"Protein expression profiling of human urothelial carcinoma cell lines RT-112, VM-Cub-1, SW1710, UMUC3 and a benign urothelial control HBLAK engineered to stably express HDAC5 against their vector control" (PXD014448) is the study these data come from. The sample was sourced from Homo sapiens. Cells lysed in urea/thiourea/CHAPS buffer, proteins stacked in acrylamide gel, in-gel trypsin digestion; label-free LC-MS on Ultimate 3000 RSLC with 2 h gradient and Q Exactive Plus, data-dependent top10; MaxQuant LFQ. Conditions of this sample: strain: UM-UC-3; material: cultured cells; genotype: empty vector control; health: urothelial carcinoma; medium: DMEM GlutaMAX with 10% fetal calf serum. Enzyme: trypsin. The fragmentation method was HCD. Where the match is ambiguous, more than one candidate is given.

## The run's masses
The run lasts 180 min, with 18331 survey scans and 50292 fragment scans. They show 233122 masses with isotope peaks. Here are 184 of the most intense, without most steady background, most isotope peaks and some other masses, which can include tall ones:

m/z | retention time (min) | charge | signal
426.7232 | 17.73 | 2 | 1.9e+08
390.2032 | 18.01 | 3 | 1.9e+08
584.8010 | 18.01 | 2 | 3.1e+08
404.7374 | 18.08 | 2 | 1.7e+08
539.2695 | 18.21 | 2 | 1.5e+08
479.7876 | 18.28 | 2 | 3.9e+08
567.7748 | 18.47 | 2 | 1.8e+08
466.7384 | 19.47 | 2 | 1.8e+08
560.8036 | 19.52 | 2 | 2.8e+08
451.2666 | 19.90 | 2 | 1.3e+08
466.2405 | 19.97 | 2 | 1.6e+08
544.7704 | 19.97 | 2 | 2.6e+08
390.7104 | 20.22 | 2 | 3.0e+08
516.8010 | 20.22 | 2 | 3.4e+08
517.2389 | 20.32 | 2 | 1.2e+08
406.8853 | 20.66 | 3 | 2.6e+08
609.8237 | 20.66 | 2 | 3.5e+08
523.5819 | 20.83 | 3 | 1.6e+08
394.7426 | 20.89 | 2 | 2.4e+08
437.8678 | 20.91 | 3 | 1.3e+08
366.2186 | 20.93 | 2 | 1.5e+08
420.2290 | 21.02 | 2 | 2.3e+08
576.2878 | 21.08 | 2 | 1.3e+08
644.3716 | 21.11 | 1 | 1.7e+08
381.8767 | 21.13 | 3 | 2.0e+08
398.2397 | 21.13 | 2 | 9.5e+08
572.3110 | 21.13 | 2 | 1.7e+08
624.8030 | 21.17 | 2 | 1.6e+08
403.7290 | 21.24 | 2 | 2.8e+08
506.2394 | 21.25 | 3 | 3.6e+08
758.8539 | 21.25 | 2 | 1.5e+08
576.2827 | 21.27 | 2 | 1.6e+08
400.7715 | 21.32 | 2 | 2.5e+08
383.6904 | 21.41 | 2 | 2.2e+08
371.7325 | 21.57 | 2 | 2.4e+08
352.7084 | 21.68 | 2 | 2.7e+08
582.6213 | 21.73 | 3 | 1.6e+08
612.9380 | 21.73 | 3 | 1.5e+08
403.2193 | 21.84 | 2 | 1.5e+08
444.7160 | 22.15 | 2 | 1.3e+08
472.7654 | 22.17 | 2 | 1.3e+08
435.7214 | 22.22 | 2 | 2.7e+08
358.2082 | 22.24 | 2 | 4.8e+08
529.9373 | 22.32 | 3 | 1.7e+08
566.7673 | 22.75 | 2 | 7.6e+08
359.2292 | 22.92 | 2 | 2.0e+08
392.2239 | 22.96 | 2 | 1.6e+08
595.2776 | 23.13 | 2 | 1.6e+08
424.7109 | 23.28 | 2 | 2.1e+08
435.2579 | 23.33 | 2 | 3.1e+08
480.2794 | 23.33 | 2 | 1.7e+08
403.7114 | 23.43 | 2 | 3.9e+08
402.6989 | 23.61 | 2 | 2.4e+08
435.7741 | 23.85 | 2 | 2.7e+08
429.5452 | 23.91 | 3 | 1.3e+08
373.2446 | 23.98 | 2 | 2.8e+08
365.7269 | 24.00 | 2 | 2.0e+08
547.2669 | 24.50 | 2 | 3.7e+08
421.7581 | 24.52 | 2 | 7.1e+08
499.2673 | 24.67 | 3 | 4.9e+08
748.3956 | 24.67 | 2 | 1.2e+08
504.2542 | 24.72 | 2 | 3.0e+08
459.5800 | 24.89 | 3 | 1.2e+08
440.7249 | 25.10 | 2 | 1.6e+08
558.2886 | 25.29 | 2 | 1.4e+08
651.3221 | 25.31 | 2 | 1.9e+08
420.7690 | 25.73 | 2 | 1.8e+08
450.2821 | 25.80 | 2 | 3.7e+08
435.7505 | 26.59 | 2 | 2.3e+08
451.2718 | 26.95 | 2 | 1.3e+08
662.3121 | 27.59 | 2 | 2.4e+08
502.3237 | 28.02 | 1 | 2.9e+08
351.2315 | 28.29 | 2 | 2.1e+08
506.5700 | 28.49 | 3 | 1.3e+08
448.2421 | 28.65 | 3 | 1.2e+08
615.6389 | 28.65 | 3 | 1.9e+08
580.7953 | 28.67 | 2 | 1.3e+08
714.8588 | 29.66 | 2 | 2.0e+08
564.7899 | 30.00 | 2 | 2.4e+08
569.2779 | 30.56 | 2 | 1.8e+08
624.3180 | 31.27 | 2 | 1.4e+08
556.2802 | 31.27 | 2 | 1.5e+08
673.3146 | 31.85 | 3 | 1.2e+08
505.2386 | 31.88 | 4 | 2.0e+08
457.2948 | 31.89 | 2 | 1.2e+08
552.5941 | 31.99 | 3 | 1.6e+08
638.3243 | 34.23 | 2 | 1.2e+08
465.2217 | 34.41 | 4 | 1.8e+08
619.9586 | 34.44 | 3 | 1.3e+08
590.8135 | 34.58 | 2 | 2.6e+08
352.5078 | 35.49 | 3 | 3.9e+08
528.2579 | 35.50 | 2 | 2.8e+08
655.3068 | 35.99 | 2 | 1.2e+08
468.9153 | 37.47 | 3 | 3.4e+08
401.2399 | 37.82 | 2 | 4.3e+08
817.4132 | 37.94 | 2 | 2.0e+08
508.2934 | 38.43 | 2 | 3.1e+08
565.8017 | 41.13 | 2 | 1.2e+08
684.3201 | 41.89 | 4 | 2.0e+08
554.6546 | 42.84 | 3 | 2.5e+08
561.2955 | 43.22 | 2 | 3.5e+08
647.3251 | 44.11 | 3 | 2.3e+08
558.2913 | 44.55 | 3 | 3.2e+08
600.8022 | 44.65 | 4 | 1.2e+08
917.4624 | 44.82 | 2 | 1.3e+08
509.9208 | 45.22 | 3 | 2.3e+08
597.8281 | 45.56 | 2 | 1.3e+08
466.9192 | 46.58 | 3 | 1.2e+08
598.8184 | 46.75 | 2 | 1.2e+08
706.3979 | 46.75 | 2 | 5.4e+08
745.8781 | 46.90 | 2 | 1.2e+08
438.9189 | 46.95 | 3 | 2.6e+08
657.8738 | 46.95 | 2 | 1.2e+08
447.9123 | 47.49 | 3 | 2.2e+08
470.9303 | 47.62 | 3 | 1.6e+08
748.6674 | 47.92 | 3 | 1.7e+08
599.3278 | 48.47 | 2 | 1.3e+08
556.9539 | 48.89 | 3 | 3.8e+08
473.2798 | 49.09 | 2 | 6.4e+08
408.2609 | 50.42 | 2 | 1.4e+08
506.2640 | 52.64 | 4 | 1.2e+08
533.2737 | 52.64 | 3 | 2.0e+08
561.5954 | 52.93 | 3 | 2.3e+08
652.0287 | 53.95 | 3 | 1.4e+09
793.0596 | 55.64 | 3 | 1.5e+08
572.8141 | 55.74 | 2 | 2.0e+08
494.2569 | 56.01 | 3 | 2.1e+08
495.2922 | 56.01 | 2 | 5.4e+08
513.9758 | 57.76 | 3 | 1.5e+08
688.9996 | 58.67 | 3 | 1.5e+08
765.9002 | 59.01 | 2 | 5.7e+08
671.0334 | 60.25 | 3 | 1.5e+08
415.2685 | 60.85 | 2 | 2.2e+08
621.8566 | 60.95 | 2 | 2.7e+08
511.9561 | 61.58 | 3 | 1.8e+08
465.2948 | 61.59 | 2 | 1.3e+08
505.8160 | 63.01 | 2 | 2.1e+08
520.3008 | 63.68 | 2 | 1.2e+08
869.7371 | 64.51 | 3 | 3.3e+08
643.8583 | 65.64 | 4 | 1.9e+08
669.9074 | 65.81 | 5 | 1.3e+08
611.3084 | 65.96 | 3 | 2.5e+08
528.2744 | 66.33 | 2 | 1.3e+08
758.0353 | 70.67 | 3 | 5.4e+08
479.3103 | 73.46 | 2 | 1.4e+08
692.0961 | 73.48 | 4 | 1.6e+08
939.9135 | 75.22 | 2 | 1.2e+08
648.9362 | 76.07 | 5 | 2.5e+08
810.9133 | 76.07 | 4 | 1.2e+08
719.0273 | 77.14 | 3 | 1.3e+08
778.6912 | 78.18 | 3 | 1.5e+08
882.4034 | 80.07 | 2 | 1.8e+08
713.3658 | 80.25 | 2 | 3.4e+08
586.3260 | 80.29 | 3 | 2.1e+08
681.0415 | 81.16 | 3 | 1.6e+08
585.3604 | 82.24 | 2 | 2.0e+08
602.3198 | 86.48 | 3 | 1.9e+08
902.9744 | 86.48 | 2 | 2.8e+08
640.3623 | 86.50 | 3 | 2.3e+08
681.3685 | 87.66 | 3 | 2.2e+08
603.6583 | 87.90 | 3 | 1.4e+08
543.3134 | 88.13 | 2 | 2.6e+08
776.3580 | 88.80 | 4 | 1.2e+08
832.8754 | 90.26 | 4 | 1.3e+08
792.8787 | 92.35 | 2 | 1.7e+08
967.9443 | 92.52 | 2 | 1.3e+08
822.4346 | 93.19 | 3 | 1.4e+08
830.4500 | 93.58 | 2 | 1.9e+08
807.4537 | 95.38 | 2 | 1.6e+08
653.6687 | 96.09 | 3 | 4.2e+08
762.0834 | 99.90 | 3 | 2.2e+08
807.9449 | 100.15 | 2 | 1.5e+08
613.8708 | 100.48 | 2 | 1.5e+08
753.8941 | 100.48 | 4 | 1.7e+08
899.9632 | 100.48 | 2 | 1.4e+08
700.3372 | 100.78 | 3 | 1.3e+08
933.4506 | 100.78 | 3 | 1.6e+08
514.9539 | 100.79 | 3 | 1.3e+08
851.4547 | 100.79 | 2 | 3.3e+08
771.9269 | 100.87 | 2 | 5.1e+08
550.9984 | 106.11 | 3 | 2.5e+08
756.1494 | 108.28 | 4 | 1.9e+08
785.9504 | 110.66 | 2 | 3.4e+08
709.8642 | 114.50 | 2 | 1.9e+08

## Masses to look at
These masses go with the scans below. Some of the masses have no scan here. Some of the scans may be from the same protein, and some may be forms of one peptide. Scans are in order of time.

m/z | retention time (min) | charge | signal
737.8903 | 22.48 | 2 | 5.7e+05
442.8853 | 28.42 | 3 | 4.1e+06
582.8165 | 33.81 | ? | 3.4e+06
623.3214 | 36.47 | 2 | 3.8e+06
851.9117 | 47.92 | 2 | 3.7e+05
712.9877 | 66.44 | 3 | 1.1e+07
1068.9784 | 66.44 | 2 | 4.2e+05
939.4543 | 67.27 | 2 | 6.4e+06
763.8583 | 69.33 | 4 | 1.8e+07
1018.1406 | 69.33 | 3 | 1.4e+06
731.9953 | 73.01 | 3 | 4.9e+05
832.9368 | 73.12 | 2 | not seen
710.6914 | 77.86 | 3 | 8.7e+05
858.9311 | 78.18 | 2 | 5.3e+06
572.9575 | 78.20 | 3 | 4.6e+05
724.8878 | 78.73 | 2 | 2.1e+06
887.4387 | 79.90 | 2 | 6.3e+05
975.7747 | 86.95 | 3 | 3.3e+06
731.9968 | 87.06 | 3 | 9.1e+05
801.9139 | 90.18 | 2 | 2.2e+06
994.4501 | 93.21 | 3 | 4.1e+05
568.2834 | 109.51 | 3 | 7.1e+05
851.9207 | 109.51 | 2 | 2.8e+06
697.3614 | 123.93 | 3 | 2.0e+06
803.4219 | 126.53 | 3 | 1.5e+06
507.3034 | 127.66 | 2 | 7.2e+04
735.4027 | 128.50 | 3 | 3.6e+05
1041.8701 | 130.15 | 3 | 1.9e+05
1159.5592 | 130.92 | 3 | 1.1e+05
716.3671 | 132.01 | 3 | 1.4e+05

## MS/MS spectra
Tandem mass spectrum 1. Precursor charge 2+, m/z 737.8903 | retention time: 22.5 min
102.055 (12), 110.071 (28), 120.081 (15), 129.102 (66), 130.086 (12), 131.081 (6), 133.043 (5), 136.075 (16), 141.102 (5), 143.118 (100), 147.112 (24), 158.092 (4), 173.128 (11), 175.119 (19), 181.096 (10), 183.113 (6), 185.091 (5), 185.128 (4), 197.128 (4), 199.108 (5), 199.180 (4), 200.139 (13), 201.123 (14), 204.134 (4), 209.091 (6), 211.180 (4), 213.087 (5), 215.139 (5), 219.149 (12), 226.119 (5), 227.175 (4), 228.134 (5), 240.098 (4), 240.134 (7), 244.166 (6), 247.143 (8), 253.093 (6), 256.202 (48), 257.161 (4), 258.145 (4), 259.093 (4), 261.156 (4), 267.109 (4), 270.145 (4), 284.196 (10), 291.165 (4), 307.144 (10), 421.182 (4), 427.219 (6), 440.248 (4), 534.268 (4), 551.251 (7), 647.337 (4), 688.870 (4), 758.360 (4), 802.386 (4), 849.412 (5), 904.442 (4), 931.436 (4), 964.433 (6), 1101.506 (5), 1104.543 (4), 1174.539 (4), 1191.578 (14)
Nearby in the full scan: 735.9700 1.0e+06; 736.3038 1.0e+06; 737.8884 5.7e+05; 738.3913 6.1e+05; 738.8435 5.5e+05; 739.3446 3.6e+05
Fragment annotation: 143.118 a1 | 129.102 y1-H2O | 256.202 a2 | 147.112 y1 | 1191.578 y10 | 130.086 y1-NH3 | 102.055 Imm-E | 284.196 b2 | 647.337 y5 | 1104.543 y9 | 904.442 y7 | 261.156 y2 | 758.360 y6-NH3 | 440.248 b4-H2O | 1174.539 y10-NH3
Likeliest peptide: [+57.0215]-IISSIEQKEENK (prob. 0.70) or something else (prob. 0.30)
From: 14-3-3 protein epsilon (YWHAE, P62258), if the peptide is right

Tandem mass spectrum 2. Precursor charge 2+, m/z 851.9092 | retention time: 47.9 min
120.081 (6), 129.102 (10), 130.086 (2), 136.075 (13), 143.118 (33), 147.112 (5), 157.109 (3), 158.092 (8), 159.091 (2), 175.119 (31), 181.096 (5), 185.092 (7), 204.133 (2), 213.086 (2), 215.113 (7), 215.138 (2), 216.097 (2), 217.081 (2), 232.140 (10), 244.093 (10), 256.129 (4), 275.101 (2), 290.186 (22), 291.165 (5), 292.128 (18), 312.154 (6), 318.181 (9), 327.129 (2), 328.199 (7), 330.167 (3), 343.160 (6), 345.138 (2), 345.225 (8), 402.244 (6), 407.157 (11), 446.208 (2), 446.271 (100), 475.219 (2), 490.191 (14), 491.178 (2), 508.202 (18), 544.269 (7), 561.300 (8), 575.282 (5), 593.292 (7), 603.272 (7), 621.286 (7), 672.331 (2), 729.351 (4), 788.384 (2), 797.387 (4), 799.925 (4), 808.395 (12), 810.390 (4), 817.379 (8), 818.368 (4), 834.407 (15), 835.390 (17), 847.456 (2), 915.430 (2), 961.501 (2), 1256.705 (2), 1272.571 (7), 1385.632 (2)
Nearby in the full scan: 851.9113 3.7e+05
Fragment annotation: 143.118 a1 | 290.186 a2 | 129.102 y1-H2O | 318.181 b2 | 1272.571 y11 | 120.081 Imm-F | 291.165 y3 | 147.112 y1 | 729.351 y7 | 159.091 Imm-W | 1385.632 y12 | 204.133 y2 | 915.430 y8 | 788.384 b6 | 130.086 y1-NH3
Likeliest peptide: [+57.0215]-IFINNEWHDSVSGK (prob. 0.75) or something else (prob. 0.25)
From: Aldehyde dehydrogenase 1A1 (ALDH1A1, P00352), if the peptide is right

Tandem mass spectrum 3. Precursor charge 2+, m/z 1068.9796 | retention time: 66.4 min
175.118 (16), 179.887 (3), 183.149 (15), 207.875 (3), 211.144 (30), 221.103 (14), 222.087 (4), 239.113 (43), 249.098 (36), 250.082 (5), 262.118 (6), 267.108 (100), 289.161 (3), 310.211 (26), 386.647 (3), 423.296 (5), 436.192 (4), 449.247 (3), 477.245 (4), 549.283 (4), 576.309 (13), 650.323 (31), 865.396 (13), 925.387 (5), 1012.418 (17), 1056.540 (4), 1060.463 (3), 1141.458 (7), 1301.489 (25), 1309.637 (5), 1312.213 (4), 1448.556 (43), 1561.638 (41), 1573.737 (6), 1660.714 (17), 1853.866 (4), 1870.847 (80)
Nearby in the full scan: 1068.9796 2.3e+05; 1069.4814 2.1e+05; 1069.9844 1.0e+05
Fragment annotation: 267.108 b2 | 1870.847 y15 | 239.113 a2 | 1448.556 y11 | 1561.638 y12 | 249.098 b2-H2O | 650.323 y5 | 211.144 internal-PL | 310.211 internal-PLV | 1301.489 y10 | 1012.418 y8 | 1660.714 y13 | 175.118 y1 | 183.149 internal-PL-CO | 576.309 b5 | 1141.458 y9 | 423.296 internal-PLVL | 925.387 y7 | 477.245 b4 | 549.283 y4 | 436.192 y3 | 449.247 a4 | 1060.463 prec-NH3++
Likeliest peptide: HEPLVLFC[+57.0215]ESC[+57.0215]DTLTC[+57.0215]R (prob. 0.99)
From: Transcription intermediary factor 1-beta (TRIM28, Q13263)

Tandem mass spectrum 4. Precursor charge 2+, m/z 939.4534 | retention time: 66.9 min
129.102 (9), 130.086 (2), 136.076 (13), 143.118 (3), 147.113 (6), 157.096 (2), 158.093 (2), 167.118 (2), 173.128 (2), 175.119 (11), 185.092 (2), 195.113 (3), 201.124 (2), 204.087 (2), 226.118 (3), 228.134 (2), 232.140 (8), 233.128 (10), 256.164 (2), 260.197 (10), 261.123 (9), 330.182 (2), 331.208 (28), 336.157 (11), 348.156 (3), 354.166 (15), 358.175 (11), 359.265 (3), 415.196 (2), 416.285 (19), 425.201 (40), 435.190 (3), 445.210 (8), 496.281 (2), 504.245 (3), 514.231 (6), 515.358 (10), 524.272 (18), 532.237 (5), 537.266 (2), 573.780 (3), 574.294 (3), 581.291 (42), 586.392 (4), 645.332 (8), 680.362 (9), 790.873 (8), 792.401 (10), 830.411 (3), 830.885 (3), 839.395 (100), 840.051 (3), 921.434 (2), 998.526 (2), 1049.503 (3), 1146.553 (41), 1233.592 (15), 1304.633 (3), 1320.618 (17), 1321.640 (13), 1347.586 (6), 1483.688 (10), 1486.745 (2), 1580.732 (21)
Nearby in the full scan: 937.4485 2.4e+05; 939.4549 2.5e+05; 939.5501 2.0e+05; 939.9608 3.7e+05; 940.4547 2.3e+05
Fragment annotation: 839.395 y15++ | 1146.553 y10 | 331.208 y3 | 1580.732 y14 | 1320.618 y12 | 1233.592 b11 | 136.076 Imm-Y | 175.119 y1 | 358.175 internal-PPY | 1483.688 y13 | 233.128 internal-PY-CO | 792.401 y7 | 129.102 internal-VG-CO | 261.123 internal-PY | 445.210 internal-SPPY | 790.873 y14++ | 645.332 b6 | 232.140 y2 | 532.237 internal-PPYSS | 348.156 internal-PYS | 226.118 internal-PQ | 195.113 internal-PP | 574.294 y5 | 573.780 y10++ | 435.190 internal-PYSS | 830.885 y15-NH3++ | 1304.633 b12 | 1049.503 y9 | 167.118 internal-PP-CO | 201.124 b2 | 185.092 internal-SP | 173.128 a2 | 921.434 y8 | 157.096 internal-VG | 158.093 y1-NH3
Likeliest peptide: LSPPYSSPQEFAQDVGR (prob. 0.99)
From: Transcription intermediary factor 1-beta (TRIM28, Q13263)

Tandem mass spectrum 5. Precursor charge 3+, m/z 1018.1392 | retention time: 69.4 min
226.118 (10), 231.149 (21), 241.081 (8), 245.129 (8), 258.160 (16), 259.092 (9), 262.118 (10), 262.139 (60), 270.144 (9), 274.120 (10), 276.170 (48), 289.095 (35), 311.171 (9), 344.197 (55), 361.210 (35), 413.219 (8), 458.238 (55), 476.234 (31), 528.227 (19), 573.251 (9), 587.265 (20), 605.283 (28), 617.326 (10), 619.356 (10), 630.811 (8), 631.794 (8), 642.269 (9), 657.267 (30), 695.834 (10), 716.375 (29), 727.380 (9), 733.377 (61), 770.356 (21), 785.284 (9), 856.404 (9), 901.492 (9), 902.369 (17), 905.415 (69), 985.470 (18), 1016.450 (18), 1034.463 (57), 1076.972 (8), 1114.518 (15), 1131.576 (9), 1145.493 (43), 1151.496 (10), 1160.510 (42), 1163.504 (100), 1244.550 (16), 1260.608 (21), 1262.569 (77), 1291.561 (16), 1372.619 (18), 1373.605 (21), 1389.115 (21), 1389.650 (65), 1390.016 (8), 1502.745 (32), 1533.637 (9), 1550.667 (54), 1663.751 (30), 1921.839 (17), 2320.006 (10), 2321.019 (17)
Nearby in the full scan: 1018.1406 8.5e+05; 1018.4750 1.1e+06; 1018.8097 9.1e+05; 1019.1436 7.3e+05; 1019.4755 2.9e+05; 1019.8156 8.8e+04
Fragment annotation: 1163.504 y10 | 1262.569 y11 | 905.415 y8 | 1389.650 b12 | 733.377 y6 | 262.139 y2 | 1034.463 y9 | 458.238 internal-PVFN | 344.197 internal-FPV | 1550.667 y13 | 276.170 b2 | 1145.493 y10-H2O | 1160.510 b20++ | 361.210 y3 | 289.095 internal-C[+57.0215]Q | 1502.745 b13 | 476.234 y4 | 657.267 internal-PATEEE | 1663.751 y14 | 716.375 b6-NH3 | 605.283 y5 | 1389.115 y24++ | 1373.605 y12-NH3 | 1260.608 b11 | 587.265 y5-H2O | 528.227 internal-PATEE | 1016.450 y9-H2O | 1372.619 b12-NH3 | 1921.839 y16 | 2321.019 b20 iso1 | 1244.550 y11-H2O | 258.160 b2-H2O | 262.118 internal-FN | 695.834 y12++ | 1151.496 y20-H2O++ | 274.120 internal-LC[+57.0215] | 619.356 b5 | 2320.006 b20 | 901.492 b8 | 1533.637 y13-NH3 | 1131.576 b10 | 573.251 y10-H2O++ | 270.144 internal-PAT | 259.092 internal-EE | 241.081 internal-EE-H2O | 245.129 internal-FP | 631.794 y11++ | 630.811 b11++
Likeliest peptide: KFPVFNPATEEELC[+57.0215]QVEEGDKEDVDK (prob. 0.99)
From: Aldehyde dehydrogenase 1A1 (ALDH1A1, P00352)

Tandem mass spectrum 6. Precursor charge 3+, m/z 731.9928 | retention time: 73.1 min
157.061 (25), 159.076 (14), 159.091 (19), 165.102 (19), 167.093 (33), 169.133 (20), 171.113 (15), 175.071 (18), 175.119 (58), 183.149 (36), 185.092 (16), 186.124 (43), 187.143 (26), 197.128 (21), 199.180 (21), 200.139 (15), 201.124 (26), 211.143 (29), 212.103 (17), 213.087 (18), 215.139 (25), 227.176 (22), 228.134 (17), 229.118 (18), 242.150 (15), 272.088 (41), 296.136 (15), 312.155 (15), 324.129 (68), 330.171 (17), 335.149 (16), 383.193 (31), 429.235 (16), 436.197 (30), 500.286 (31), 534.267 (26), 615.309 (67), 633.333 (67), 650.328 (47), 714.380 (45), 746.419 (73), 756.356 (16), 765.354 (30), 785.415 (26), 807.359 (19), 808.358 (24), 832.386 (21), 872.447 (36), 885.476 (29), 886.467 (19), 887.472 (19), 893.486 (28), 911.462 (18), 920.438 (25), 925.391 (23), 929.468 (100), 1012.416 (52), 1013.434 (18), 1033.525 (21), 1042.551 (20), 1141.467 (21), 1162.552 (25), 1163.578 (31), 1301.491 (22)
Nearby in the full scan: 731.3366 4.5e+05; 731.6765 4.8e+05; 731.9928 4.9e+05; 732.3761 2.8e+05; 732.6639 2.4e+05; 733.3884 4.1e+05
Fragment annotation: 746.419 b6 | 324.129 b2 | 633.333 b5 | 175.119 y1 | 1012.416 y8 | 650.328 y5 | 167.093 a1 | 436.197 y3 | 765.354 y6 | 893.486 b7 | 534.267 b4 | 925.391 y7 | 1301.491 y10 | 1141.467 y9 | 335.149 y2 | 296.136 a2
Likeliest peptide: [+57.0215]-HEPLVLFC[+57.0215]ESC[+57.0215]DTLTC[+57.0215]R (prob. 0.40) or H[+57.0215]EPLVLFC[+57.0215]ESC[+57.0215]DTLTC[+57.0215]R (prob. 0.30) or something else (prob. 0.30)
Localization is not certain.
From: Transcription intermediary factor 1-beta (TRIM28, Q13263), if the peptide is right

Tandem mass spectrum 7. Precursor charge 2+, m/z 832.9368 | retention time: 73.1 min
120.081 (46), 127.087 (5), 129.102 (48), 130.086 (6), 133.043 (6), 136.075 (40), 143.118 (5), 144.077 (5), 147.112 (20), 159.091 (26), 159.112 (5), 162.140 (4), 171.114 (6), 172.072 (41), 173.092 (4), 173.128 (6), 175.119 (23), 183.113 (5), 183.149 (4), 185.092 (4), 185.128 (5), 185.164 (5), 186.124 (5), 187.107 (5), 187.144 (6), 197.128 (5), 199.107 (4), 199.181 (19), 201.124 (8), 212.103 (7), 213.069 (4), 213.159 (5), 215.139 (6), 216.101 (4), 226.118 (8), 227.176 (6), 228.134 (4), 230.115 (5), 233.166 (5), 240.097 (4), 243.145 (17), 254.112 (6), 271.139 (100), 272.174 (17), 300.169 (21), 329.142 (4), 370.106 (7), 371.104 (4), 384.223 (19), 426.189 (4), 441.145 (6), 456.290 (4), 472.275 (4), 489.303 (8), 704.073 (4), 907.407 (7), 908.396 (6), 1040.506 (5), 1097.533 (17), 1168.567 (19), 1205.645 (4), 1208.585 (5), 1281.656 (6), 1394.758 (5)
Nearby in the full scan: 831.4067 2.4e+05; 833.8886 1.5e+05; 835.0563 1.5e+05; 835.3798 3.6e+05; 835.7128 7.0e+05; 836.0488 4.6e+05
Fragment annotation: 271.139 b3 | 129.102 y1-H2O | 172.072 b2 | 136.075 Imm-Y | 147.112 y1 | 384.223 b4 | 199.181 internal-II-CO | 1168.567 y11 | 1097.533 y10 | 243.145 a3 | 489.303 y5 | 201.124 y2-NH3 | 227.176 internal-II | 254.112 b3-NH3 | 130.086 y1-NH3 | 187.144 internal-TL-CO | 1281.656 y12 | 133.043 Imm-C(cam) | 215.139 internal-TL | 197.128 internal-TL-H2O | 144.077 a2 | 213.159 internal-VI | 1040.506 y9 | 185.128 internal-IA | 185.164 internal-VI-CO | 472.275 y5-NH3
Likeliest peptide: NGVIIAGYC[+57.0215]VEGTLAK (prob. 0.99)
From: Cleavage and polyadenylation specificity factor subunit 3 (CPSF3, Q9UKF6)

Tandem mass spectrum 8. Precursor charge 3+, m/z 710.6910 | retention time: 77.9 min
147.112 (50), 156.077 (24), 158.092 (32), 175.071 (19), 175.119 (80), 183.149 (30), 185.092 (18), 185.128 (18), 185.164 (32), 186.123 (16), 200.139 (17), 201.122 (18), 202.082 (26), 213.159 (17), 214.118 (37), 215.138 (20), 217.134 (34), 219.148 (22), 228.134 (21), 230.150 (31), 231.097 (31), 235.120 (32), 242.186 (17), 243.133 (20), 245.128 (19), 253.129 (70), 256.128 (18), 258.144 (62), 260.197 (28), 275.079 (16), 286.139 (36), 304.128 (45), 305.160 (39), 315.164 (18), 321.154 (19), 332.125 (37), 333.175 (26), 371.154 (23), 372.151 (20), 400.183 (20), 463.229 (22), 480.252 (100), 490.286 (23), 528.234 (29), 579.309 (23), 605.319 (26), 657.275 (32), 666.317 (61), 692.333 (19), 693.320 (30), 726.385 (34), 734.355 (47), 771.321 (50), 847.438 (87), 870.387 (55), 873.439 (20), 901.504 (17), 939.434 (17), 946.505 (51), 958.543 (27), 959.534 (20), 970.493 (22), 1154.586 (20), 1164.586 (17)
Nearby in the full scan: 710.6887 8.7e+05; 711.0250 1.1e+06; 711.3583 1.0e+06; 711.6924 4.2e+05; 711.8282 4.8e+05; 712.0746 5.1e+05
Fragment annotation: 847.438 y7 | 258.144 a2 | 870.387 b7 | 946.505 y8 | 771.321 b6 | 147.112 y1 | 734.355 y6 | 286.139 b2 | 657.275 b5 | 528.234 b4 | 260.197 y2 | 605.319 y5 | 490.286 y4 | 372.151 internal-ENQ | 400.183 b3 | 315.164 internal-SNL | 242.186 y2-H2O
Likeliest peptide: [+57.0215]-VENQENVSNLVIEDTELK (prob. 0.70) or something else (prob. 0.30)
From: Adenylyl cyclase-associated protein 1 (CAP1, Q01518), if the peptide is right

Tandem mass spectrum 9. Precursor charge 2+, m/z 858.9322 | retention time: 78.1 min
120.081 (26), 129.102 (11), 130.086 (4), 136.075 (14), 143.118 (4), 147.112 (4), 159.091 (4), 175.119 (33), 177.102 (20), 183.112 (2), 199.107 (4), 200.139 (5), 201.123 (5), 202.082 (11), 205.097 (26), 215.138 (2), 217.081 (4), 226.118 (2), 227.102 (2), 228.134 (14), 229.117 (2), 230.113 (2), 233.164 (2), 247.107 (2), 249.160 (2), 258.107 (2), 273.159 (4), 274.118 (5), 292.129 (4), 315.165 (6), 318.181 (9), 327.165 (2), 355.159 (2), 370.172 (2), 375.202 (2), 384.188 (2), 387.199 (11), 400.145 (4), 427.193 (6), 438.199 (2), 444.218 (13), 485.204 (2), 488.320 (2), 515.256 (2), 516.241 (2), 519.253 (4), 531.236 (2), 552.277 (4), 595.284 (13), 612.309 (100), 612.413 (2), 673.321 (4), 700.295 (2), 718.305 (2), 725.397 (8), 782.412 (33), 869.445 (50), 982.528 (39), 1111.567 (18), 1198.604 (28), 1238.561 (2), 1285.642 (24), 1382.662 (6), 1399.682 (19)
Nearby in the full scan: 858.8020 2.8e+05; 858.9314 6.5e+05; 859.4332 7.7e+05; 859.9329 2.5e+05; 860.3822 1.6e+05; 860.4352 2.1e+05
Fragment annotation: 612.309 y6 | 869.445 y9 | 982.528 y10 | 175.119 y1 | 782.412 y8 | 1198.604 y12 | 205.097 b2 | 120.081 Imm-F | 1285.642 y13 | 177.102 a2 | 1399.682 y14 | 1111.567 y11 | 228.134 internal-LN | 595.284 y6-NH3 | 444.218 y4 | 202.082 internal-NS | 387.199 y3 | 318.181 b3 | 725.397 y7 | 315.165 internal-LNS | 1382.662 y14-NH3 | 427.193 y4-NH3 | 201.123 internal-LS | 200.139 internal-LN-CO | 519.253 b5 | 217.081 internal-SE | 226.118 internal-PAG | 438.199 internal-PAGPD | 515.256 y5 | 370.172 y3-NH3 | 375.202 internal-FLN | 718.305 b7-NH3 | 183.112 internal-LS-H2O
Likeliest peptide: GFLNSSELSGLPAGPDR (prob. 0.99)
From: Elongation factor Ts, mitochondrial (TSFM, P43897)

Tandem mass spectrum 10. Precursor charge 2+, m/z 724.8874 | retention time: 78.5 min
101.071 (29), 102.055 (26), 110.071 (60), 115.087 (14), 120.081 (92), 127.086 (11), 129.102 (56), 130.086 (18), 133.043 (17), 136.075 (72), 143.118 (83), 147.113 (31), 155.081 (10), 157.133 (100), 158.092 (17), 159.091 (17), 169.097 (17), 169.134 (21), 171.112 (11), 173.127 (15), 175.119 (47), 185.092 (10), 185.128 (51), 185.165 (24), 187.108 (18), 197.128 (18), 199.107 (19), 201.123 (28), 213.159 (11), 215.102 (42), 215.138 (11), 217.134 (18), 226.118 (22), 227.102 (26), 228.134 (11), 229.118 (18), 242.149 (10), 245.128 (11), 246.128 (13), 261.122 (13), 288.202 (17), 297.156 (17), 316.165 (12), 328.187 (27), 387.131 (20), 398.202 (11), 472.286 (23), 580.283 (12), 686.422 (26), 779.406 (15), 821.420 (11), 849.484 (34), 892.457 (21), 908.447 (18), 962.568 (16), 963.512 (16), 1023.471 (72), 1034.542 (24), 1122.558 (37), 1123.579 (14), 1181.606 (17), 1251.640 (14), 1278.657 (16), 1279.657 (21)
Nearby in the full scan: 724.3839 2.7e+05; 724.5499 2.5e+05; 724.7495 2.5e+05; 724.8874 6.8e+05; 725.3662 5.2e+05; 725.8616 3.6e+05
Fragment annotation: 120.081 Imm-F | 143.118 a1 | 175.119 y1 | 101.071 Imm-Q | 1034.542 y10 | 892.457 y8 | 1279.657 y12 iso1 | 1181.606 y11 | 158.092 y1-NH3 | 1278.657 y12 | 963.512 y9 | 316.165 internal-PFA | 580.283 y5 | 171.112 b1 | 821.420 y7
Likeliest peptide: [+57.0215]-LPFAAAQIGNSFR (prob. 0.75) or something else (prob. 0.25)
From: Glycine--tRNA ligase (GARS1, P41250), if the peptide is right

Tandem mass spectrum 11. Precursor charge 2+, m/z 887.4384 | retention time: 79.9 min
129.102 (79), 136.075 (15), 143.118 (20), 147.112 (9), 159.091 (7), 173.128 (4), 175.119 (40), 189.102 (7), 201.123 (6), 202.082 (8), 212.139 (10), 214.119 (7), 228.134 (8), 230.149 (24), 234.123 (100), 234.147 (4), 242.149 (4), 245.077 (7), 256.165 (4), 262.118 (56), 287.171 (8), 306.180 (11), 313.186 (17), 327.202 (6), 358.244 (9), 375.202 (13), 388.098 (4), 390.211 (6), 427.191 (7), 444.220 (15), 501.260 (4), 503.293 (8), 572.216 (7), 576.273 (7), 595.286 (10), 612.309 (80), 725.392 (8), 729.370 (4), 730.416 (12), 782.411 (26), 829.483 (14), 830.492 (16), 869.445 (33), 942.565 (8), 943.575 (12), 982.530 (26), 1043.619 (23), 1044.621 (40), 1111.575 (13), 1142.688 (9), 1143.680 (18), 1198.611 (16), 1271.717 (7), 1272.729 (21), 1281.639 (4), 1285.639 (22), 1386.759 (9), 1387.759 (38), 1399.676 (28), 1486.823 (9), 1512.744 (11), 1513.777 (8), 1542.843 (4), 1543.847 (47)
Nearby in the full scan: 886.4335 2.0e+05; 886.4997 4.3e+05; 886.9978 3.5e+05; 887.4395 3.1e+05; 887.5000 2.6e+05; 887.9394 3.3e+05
Compared with scan 9, the neutral mass is about 57.01 Da heavier. The peaks in common include scan 9's y7, y8, y9, y10, y11, y12, y13 and y14. Shifted by that mass: scan 9's b3 to 375.202, b5 to 576.273.
Fragment annotation: 234.123 a2 | 612.309 y6 | 262.118 b2 | 175.119 y1 | 869.445 y9 | 1399.676 y14 | 982.530 y10 | 782.411 y8 | 1285.639 y13 | 1198.611 y12 | 444.220 y4 | 375.202 b3 | 1111.575 y11 | 595.286 y6-NH3 | 228.134 internal-LN | 202.082 internal-NS | 725.392 y7 | 576.273 b5 | 427.191 y4-NH3 | 201.123 internal-LS | 173.128 internal-LS-CO
Likeliest peptide: [+57.0215]-GFLNSSELSGLPAGPDR (prob. 0.70) or something else (prob. 0.30)
From: Elongation factor Ts, mitochondrial (TSFM, P43897), if the peptide is right

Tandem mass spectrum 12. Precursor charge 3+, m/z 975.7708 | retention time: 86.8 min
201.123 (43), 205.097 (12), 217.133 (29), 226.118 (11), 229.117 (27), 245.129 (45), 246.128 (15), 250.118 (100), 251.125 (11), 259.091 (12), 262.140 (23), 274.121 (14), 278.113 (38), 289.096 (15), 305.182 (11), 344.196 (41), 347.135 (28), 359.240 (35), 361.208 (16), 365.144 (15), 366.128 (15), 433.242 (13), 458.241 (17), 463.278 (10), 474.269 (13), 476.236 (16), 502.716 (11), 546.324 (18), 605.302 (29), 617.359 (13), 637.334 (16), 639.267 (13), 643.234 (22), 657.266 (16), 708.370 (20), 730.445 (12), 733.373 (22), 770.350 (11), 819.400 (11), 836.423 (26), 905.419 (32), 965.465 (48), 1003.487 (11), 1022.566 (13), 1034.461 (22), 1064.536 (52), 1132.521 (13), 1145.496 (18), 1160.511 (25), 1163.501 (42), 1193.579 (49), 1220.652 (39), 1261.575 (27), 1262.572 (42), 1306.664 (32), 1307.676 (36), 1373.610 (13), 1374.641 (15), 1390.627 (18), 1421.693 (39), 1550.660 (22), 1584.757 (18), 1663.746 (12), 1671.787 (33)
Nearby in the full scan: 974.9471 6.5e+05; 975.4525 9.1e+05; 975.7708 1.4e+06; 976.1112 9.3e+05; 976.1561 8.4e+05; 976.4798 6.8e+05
Fragment annotation: 245.129 b2 | 1262.572 y11 | 1163.501 y10 | 344.196 b3 | 905.419 y8 | 217.133 a2 | 605.302 b5 | 1261.575 b11 | 1160.511 b20++ | 262.140 y2 | 733.373 y6 | 1034.461 y9 | 1550.660 y13 | 1390.627 y12 | 1145.496 y10-H2O | 458.241 internal-PVFN | 657.266 internal-PATEEE | 361.208 y3 | 476.236 y4 | 1374.641 b12 | 1132.521 b10 | 1373.610 y12-NH3 | 1663.746 y14 | 1003.487 b9
Likeliest peptide: FPVFNPATEEELC[+57.0215]QVEEGDKEDVDK with an M+1 precursor (prob. 0.85) or something else (prob. 0.15)
From: Aldehyde dehydrogenase 1A1 (ALDH1A1, P00352)

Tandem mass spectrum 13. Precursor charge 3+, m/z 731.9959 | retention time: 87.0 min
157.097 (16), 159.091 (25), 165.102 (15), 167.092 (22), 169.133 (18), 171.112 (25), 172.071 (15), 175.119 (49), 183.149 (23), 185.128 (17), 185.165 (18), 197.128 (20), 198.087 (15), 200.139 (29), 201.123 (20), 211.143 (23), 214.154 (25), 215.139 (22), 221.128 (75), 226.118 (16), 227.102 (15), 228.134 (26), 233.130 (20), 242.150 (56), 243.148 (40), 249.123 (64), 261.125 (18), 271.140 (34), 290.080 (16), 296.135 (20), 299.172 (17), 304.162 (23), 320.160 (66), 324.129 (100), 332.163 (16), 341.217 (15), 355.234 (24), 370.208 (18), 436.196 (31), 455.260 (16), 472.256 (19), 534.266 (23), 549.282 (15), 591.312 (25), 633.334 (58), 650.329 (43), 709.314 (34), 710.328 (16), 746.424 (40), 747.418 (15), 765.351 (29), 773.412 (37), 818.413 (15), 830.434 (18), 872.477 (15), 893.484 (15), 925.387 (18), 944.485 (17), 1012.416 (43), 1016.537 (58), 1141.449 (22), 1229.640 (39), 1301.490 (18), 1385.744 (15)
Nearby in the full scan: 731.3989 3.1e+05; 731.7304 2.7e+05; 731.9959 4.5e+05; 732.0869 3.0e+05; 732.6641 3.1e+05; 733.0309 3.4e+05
Fragment annotation: 324.129 b2 | 633.334 b5 | 175.119 y1 | 650.329 y5 | 1012.416 y8 | 746.424 b6 | 436.196 y3 | 765.351 y6 | 534.266 b4 | 1141.449 y9 | 167.092 a1 | 296.135 a2 | 1301.490 y10 | 925.387 y7 | 549.282 y4 | 893.484 b7
Likeliest peptide: [+57.0215]-HEPLVLFC[+57.0215]ESC[+57.0215]DTLTC[+57.0215]R (prob. 0.45) or H[+57.0215]EPLVLFC[+57.0215]ESC[+57.0215]DTLTC[+57.0215]R (prob. 0.25) or something else (prob. 0.30)
Localization is not certain.
From: Transcription intermediary factor 1-beta (TRIM28, Q13263), if the peptide is right

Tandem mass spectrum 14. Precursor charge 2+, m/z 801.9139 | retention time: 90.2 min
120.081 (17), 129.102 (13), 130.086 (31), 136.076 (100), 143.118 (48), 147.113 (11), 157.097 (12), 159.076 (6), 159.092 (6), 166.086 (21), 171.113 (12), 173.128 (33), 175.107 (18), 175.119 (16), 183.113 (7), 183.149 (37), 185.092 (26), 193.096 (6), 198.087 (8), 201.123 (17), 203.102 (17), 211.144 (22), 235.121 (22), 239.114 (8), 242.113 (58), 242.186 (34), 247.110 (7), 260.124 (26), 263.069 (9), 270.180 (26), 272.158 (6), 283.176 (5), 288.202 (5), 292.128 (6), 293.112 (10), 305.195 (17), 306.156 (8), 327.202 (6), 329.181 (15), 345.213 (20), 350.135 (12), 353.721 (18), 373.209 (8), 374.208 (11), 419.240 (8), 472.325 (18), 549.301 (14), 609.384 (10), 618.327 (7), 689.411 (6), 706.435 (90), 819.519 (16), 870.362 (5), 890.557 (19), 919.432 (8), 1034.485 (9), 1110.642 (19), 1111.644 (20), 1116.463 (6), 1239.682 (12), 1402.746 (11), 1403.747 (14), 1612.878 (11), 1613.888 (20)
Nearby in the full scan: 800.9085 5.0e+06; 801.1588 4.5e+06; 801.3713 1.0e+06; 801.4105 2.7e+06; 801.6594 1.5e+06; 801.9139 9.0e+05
Fragment annotation: 143.118 a1 | 242.186 a2 | 130.086 y1-NH3 | 270.180 b2 | 129.102 y1-H2O | 171.113 b1 | 147.113 y1 | 1034.485 y10 | 159.092 Imm-W
Likeliest peptide: [+57.0215]-LVIWGTDVNVAAC[+57.0215]K (prob. 0.35) or something else (prob. 0.65)
From: DNA replication licensing factor MCM4 (MCM4, P33991), if the peptide is right

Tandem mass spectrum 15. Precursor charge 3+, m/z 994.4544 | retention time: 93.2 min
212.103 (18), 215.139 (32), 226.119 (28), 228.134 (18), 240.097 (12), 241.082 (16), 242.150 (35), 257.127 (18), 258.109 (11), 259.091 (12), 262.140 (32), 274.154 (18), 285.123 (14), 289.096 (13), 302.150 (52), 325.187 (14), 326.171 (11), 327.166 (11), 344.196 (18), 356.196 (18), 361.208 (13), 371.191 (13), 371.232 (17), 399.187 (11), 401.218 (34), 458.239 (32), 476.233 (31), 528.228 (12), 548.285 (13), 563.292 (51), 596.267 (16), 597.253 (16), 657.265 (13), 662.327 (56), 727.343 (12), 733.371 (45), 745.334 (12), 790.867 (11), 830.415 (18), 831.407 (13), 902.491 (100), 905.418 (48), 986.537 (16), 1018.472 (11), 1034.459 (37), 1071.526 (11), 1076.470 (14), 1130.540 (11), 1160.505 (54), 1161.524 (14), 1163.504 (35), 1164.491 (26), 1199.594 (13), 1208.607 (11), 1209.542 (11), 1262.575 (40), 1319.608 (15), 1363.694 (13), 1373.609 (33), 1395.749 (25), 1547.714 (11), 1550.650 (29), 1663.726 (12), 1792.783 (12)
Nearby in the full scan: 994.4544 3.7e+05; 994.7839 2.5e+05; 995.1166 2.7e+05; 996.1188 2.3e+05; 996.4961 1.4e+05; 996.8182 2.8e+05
Relative to scan 5, the neutral mass is about 71.05 Da lighter. Shared peaks include that scan's y4, y6, y8, y9, y10, y11, y13 and y14.
Fragment annotation: 662.327 b5 | 1160.505 y20++ | 302.150 b2 | 905.418 y8 | 733.371 y6 | 1262.575 y11 | 1034.459 y9 | 1163.504 y10 | 401.218 b3 | 1373.609 y12-NH3 | 262.140 y2 | 458.239 internal-PVFN | 476.233 y4 | 1550.650 y13 | 830.415 b7 | 228.134 internal-QV | 344.196 internal-PVF | 274.154 a2 | 212.103 internal-NP | 241.082 internal-EE-H2O | 1076.470 y18++ | 361.208 y3 | 548.285 b4 | 289.096 internal-C[+57.0215]Q | 259.091 internal-EE | 528.228 internal-PATEE | 1792.783 y15 | 1663.726 y14 | 399.187 internal-PATE
Likeliest peptide: [+57.0215]-FPVFNPATEEELC[+57.0215]QVEEGDKEDVDK (prob. 0.70) or something else (prob. 0.30)
From: Aldehyde dehydrogenase 1A1 (ALDH1A1, P00352), if the peptide is right

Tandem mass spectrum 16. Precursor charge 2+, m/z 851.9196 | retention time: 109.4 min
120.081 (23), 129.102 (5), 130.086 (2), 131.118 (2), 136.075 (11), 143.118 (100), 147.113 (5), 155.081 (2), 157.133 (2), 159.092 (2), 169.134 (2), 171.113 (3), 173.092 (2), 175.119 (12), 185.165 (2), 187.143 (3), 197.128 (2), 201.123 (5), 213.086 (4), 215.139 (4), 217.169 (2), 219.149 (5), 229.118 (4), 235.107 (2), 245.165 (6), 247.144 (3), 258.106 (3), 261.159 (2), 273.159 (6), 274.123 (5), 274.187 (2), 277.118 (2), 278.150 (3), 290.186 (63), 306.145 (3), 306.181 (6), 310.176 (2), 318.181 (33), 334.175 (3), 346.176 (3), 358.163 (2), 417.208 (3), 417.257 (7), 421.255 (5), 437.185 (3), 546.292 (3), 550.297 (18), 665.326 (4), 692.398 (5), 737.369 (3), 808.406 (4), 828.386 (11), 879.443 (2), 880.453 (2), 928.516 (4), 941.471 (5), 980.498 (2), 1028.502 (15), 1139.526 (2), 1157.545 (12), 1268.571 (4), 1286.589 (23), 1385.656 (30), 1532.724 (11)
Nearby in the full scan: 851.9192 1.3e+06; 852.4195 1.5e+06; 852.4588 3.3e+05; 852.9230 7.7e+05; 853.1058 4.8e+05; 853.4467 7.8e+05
Fragment annotation: 143.118 a1 | 290.186 a2 | 318.181 b2 | 1385.656 y11 | 1286.589 y10 | 120.081 Imm-F | 550.297 y4 | 1028.502 y8 | 175.119 y1 | 1157.545 y9 | 828.386 y6 | 136.075 Imm-Y | 1532.724 y12 | 941.471 y7 | 421.255 y3 | 219.149 internal-FV-CO | 201.123 internal-SI | 665.326 y5 | 1268.571 y10-H2O | 229.118 internal-VE | 546.292 b4 | 247.144 internal-FV | 171.113 b1 | 1139.526 y9-H2O | 358.163 internal-VEE | 274.187 y2 | 277.118 internal-EF
Likeliest peptide: [+57.0215]-IFVEESIYDEFVR (prob. 0.85) or something else (prob. 0.15)
From: Aldehyde dehydrogenase 1A1 (ALDH1A1, P00352)

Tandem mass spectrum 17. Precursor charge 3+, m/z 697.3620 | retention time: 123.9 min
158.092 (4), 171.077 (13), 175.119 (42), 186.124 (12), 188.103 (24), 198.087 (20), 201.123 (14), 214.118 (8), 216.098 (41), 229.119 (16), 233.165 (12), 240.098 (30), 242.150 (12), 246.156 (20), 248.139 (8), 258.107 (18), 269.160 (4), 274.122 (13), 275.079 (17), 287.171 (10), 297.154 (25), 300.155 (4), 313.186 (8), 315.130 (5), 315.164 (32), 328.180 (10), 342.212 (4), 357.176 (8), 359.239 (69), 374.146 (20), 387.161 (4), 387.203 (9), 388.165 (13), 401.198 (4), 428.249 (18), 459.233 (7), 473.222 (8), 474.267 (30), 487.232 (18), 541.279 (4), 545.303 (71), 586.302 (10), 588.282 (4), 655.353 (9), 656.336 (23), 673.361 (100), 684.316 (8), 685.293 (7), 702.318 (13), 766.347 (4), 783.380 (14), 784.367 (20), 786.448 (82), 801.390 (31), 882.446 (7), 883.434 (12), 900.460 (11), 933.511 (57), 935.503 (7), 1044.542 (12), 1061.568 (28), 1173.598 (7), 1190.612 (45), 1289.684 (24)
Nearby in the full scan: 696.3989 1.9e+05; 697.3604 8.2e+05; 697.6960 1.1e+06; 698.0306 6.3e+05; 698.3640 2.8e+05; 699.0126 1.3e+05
Fragment annotation: 673.361 y6 | 786.448 y7 | 545.303 y5 | 359.239 y3 | 933.511 y8 | 1190.612 y10 | 175.119 y1 | 216.098 b2 | 315.164 b3 | 801.390 b7 | 240.098 internal-EQ-H2O | 474.267 y4 | 1061.568 y9 | 297.154 b3-H2O | 188.103 a2 | 1289.684 y11 | 656.336 y6-NH3 | 198.087 b2-H2O | 784.367 b7-NH3 | 246.156 y2 | 374.146 internal-C[+57.0215]NV | 258.107 internal-EQ | 487.232 internal-VLC[+57.0215]N | 428.249 b4 | 275.079 internal-C[+57.0215]N | 229.119 internal-VE | 201.123 internal-TV | 783.380 b7-H2O | 274.122 internal-LC[+57.0215] | 702.318 b6 | 388.165 internal-LC[+57.0215]N | 883.434 b8-NH3 | 1044.542 y9-NH3 | 186.124 internal-NV-CO | 242.150 internal-LQ | 900.460 b8 | 287.171 a3 | 328.180 y6-H2O++ | 655.353 y6-H2O | 313.186 internal-NVV | 357.176 internal-VEQ | 214.118 internal-NV | 684.316 b6-H2O | 1173.598 y10-NH3 | 882.446 b8-H2O | 685.293 b6-NH3 | 315.130 internal-QAD | 300.155 internal-ADL | 158.092 y1-NH3 | 588.282 b5 | 342.212 y3-NH3
Likeliest peptide: NTVLC[+57.0215]NVVEQFLQADLAR (prob. 0.99)
From: E3 ubiquitin/ISG15 ligase TRIM25 (TRIM25, Q14258)

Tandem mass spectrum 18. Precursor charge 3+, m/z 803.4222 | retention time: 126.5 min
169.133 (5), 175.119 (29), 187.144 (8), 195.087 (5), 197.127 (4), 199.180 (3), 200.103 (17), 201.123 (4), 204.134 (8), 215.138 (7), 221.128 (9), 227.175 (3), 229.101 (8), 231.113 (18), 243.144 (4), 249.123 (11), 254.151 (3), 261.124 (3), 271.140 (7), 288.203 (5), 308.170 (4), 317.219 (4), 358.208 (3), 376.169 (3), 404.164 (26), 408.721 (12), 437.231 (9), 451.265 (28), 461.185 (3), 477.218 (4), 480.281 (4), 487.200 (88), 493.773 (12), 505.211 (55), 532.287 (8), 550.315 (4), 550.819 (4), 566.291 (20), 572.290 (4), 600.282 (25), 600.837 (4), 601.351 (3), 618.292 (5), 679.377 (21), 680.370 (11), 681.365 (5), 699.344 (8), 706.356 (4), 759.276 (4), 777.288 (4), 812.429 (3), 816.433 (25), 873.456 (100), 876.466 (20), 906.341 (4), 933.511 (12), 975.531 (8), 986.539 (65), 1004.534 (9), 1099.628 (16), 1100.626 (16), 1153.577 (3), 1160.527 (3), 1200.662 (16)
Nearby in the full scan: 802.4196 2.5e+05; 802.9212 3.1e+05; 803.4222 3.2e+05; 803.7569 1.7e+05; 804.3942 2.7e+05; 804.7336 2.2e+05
Fragment annotation: -
Likeliest peptide: no confident match

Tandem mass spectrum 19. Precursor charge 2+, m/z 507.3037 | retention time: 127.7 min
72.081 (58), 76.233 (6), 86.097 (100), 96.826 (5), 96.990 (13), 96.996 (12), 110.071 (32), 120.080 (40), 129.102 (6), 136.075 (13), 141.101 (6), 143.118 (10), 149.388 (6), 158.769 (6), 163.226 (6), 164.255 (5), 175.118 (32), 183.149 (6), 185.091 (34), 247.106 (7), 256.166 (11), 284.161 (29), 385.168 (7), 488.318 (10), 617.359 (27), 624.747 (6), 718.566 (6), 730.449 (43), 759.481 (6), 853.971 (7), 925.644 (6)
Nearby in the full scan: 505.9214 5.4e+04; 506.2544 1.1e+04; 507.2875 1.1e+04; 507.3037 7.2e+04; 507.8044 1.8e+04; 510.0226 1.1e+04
Fragment annotation: 86.097 Imm-L/I | 72.081 Imm-V | 730.449 y6 | 185.091 b2 | 175.118 y1 | 284.161 b3 | 617.359 y5 | 256.166 a3 | 488.318 y4
Likeliest peptide: [+42.0106]-AAVLESLLR (prob. 0.99)
From: Codanin-1 (CDAN1, Q8IWY9)

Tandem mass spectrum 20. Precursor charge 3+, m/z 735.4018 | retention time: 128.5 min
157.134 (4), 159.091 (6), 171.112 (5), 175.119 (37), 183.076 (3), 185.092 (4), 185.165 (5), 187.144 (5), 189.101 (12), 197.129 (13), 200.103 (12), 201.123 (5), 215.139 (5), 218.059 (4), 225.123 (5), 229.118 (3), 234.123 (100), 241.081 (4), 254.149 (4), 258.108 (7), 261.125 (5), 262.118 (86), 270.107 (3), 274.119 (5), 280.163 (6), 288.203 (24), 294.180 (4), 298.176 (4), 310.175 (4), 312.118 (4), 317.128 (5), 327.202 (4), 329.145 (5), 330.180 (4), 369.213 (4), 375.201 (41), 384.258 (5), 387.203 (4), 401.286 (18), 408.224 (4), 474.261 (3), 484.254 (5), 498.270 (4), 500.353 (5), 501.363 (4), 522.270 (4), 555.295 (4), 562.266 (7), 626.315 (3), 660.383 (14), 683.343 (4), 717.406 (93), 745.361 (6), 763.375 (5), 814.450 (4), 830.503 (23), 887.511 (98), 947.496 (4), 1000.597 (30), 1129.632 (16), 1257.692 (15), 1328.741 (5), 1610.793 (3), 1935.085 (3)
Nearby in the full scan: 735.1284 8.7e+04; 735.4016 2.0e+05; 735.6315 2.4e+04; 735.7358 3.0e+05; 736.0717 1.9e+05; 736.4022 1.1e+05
Fragment annotation: 234.123 a2 | 887.511 y8 | 717.406 y6 | 262.118 b2 | 375.201 b3 | 175.119 y1 | 1000.597 y9 | 288.203 y2 | 401.286 y3 | 1129.632 y10 | 1257.692 y11 | 660.383 y5 | 200.103 internal-AQ | 258.108 internal-QE | 745.361 b7-H2O | 280.163 internal-PSL-H2O | 329.145 internal-AQE | 1328.741 y12 | 317.128 internal-GC[+57.0215]V | 500.353 y4 | 763.375 b7 | 384.258 y3-NH3 | 171.112 internal-LG | 201.123 internal-SL | 408.224 internal-FLF | 369.213 internal-PSLA | 522.270 b4 | 947.496 b9 | 298.176 internal-PSL | 218.059 internal-GC[+57.0215] | 185.092 internal-PS | 626.315 internal-PSLAQE
Likeliest peptide: [+57.0215]-GFLFGPSLAQELGLGC[+57.0215]VLIR (prob. 0.75) or something else (prob. 0.25)
From: Adenine phosphoribosyltransferase (APRT, P07741), if the peptide is right

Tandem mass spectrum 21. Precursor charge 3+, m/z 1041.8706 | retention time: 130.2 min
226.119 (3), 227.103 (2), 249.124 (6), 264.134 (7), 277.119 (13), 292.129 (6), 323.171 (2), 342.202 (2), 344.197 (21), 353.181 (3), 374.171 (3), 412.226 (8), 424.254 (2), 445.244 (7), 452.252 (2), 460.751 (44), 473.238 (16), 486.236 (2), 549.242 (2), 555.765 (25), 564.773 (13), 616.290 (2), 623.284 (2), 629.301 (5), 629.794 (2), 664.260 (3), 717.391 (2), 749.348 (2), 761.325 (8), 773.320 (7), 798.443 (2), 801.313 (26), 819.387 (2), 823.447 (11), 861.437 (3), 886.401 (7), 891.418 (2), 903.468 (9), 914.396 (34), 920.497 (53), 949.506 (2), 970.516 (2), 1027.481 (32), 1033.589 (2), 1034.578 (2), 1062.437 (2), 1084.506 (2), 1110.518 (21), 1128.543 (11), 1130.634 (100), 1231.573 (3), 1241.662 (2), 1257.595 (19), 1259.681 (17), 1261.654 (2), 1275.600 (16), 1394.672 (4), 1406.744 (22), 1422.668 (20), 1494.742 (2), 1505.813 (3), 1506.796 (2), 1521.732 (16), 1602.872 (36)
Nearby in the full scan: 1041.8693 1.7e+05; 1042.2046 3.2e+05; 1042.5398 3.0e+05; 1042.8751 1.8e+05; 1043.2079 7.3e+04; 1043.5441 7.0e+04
Fragment annotation: 1130.634 y9 | 920.497 y7 | 460.751 y7++ | 1602.872 y13 | 914.396 b7 | 1027.481 b8 | 801.313 b6 | 555.765 b9-H2O++ | 1406.744 y11 | 344.197 internal-FVP | 1110.518 b9-H2O | 1422.668 b11 | 1257.595 b10-H2O | 1259.681 y10 | 1521.732 b12 | 473.238 internal-PVFE | 1275.600 b10 | 564.773 b9++ | 277.119 internal-FE | 1128.543 b9 | 823.447 y6 | 903.468 y7-NH3 | 412.226 y6++ | 264.134 a2 | 773.320 a6 | 886.401 a7 | 292.129 b2 | 249.124 internal-TF | 629.301 b10-H2O++ | 1394.672 a11 | 664.260 b5 | 374.171 internal-FEP | 1505.813 y12 | 226.119 internal-PQ | 629.794 b10-NH3++ | 1241.662 y10-H2O | 1033.589 y8 | 227.103 internal-EP | 323.171 internal-PPQ | 486.236 internal-PPQY
Likeliest peptide: [+57.0215]-YAQDEHLITFFVPVFEPLPPQYFIR (prob. 0.70) or something else (prob. 0.30)
From: U5 small nuclear ribonucleoprotein 200 kDa helicase (SNRNP200, O75643), if the peptide is right

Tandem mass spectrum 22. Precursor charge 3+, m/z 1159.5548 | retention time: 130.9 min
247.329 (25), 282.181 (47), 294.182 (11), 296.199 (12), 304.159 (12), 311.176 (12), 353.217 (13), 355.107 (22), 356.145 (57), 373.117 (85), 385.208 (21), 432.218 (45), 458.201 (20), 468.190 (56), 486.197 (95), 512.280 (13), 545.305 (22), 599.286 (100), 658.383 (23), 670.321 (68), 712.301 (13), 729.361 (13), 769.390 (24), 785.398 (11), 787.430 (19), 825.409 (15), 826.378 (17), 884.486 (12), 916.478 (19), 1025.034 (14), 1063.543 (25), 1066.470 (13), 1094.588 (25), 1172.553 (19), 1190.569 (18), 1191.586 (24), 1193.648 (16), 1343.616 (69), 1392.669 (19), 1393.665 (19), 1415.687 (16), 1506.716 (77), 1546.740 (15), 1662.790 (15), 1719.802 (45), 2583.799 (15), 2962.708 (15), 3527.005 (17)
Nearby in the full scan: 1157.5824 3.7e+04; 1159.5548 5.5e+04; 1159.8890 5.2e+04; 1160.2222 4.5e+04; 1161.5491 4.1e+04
Fragment annotation: 599.286 b5 | 486.197 b4 | 373.117 b3 | 1506.716 y12 | 670.321 b6 | 468.190 b4-H2O | 432.218 y3 | 1719.802 y15 | 1063.543 y8 | 769.390 b7 | 1191.586 y9 | 658.383 y5 | 545.305 y4 | 355.107 b3-H2O | 385.208 y6-H2O++ | 787.430 y6 | 916.478 y7 | 1393.665 y11 iso1 | 1392.669 y11 | 1662.790 y14 | 304.159 y2
Likeliest peptide: C[+57.0215]Q[-17.0265]TLLAVLQTSSTGNEAGGVNSNQFEELLQER (prob. 0.75) or something else (prob. 0.25)
From: Thyroid receptor-interacting protein 11 (TRIP11, Q15643), if the peptide is right

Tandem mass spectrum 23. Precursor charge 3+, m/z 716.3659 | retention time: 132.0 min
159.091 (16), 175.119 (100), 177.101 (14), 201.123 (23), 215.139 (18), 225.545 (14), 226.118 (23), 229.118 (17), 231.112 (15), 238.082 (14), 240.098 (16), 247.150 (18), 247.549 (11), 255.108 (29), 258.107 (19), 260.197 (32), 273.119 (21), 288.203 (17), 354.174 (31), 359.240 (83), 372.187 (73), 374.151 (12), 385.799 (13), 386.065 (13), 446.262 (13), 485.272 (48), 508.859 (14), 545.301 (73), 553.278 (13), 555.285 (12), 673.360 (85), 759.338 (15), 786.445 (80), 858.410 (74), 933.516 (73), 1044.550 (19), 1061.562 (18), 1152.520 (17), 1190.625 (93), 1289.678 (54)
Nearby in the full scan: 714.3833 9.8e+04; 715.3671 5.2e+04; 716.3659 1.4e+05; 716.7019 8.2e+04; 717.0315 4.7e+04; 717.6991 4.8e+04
Compared with scan 17, the neutral mass is about 57.01 Da heavier. Recurring here: that scan's y3, y5, y6, y7, y8, y9, y10 and y11. Moved by the same mass: scan 17's b4 to 485.272, b6 to 759.338, b7 to 858.410.
Fragment annotation: 175.119 y1 | 1190.625 y10 | 673.360 y6 | 359.240 y3 | 786.445 y7 | 858.410 b7 | 933.516 y8 | 372.187 b3 | 545.301 y5 | 1289.678 y11 | 485.272 b4 | 354.174 b3-H2O | 255.108 b2-H2O | 201.123 internal-TV | 273.119 b2 | 258.107 internal-EQ | 1044.550 y9-NH3 | 1061.562 y9 | 229.118 internal-VE | 240.098 internal-EQ-H2O | 759.338 b6 | 374.151 internal-C[+57.0215]NV
Likeliest peptide: [+57.0215]-NTVLC[+57.0215]NVVEQFLQADLAR (prob. 0.70) or something else (prob. 0.30)
From: E3 ubiquitin/ISG15 ligase TRIM25 (TRIM25, Q14258), if the peptide is right

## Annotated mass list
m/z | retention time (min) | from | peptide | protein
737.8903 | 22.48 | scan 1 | [+57.0215]-IISSIEQKEENK (uncertain) | YWHAE, if the peptide is right
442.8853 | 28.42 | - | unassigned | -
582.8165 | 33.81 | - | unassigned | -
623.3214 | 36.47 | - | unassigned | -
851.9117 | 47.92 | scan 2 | [+57.0215]-IFINNEWHDSVSGK (uncertain) | ALDH1A1, if the peptide is right
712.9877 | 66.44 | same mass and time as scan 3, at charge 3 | HEPLVLFC[+57.0215]ESC[+57.0215]DTLTC[+57.0215]R | TRIM28
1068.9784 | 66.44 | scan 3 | HEPLVLFC[+57.0215]ESC[+57.0215]DTLTC[+57.0215]R | TRIM28
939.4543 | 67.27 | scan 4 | LSPPYSSPQEFAQDVGR | TRIM28
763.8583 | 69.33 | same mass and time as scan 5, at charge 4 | KFPVFNPATEEELC[+57.0215]QVEEGDKEDVDK | ALDH1A1
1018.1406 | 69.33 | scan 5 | KFPVFNPATEEELC[+57.0215]QVEEGDKEDVDK | ALDH1A1
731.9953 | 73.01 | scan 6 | [+57.0215]-HEPLVLFC[+57.0215]ESC[+57.0215]DTLTC[+57.0215]R (only a guess) | TRIM28, if the peptide is right
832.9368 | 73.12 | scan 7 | NGVIIAGYC[+57.0215]VEGTLAK | CPSF3
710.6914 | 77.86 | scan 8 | [+57.0215]-VENQENVSNLVIEDTELK (uncertain) | CAP1, if the peptide is right
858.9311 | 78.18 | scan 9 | GFLNSSELSGLPAGPDR | TSFM
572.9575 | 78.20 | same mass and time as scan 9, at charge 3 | GFLNSSELSGLPAGPDR | TSFM
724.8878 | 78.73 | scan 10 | [+57.0215]-LPFAAAQIGNSFR (uncertain) | GARS1, if the peptide is right
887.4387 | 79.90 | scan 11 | [+57.0215]-GFLNSSELSGLPAGPDR (uncertain) | TSFM, if the peptide is right
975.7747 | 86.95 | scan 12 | FPVFNPATEEELC[+57.0215]QVEEGDKEDVDK with an M+1 precursor | ALDH1A1
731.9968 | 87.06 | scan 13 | [+57.0215]-HEPLVLFC[+57.0215]ESC[+57.0215]DTLTC[+57.0215]R (only a guess) | TRIM28, if the peptide is right
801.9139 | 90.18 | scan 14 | [+57.0215]-LVIWGTDVNVAAC[+57.0215]K (only a guess) | MCM4, if the peptide is right
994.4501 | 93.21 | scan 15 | [+57.0215]-FPVFNPATEEELC[+57.0215]QVEEGDKEDVDK (uncertain) | ALDH1A1, if the peptide is right
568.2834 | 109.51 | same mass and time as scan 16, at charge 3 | [+57.0215]-IFVEESIYDEFVR | ALDH1A1
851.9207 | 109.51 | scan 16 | [+57.0215]-IFVEESIYDEFVR | ALDH1A1
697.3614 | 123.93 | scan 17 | NTVLC[+57.0215]NVVEQFLQADLAR | TRIM25
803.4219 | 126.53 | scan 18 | unassigned | -
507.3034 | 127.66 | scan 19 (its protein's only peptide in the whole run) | [+42.0106]-AAVLESLLR | CDAN1 (rests on one peptide)
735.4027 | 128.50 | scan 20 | [+57.0215]-GFLFGPSLAQELGLGC[+57.0215]VLIR (uncertain) | APRT, if the peptide is right
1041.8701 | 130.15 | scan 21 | [+57.0215]-YAQDEHLITFFVPVFEPLPPQYFIR (uncertain) | SNRNP200, if the peptide is right
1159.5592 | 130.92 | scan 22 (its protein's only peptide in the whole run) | C[+57.0215]Q[-17.0265]TLLAVLQTSSTGNEAGGVNSNQFEELLQER (uncertain) | TRIP11, if the peptide is right (rests on one peptide)
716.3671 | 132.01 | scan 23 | [+57.0215]-NTVLC[+57.0215]NVVEQFLQADLAR (uncertain) | TRIM25, if the peptide is right

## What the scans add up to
- Scans 3 and 4: 2 peptides of Transcription intermediary factor 1-beta (TRIM28, Q13263). These scans cover residues 214-230 and 751-767 of its 835 residues. Scans 6 and 13 may belong here too.
- Scans 5, 12 and 16: 3 peptides of Aldehyde dehydrogenase 1A1 (ALDH1A1, P00352). These scans cover residues 37-62 and 309-321 of its 501 residues. Scans 2 and 15 may belong here too.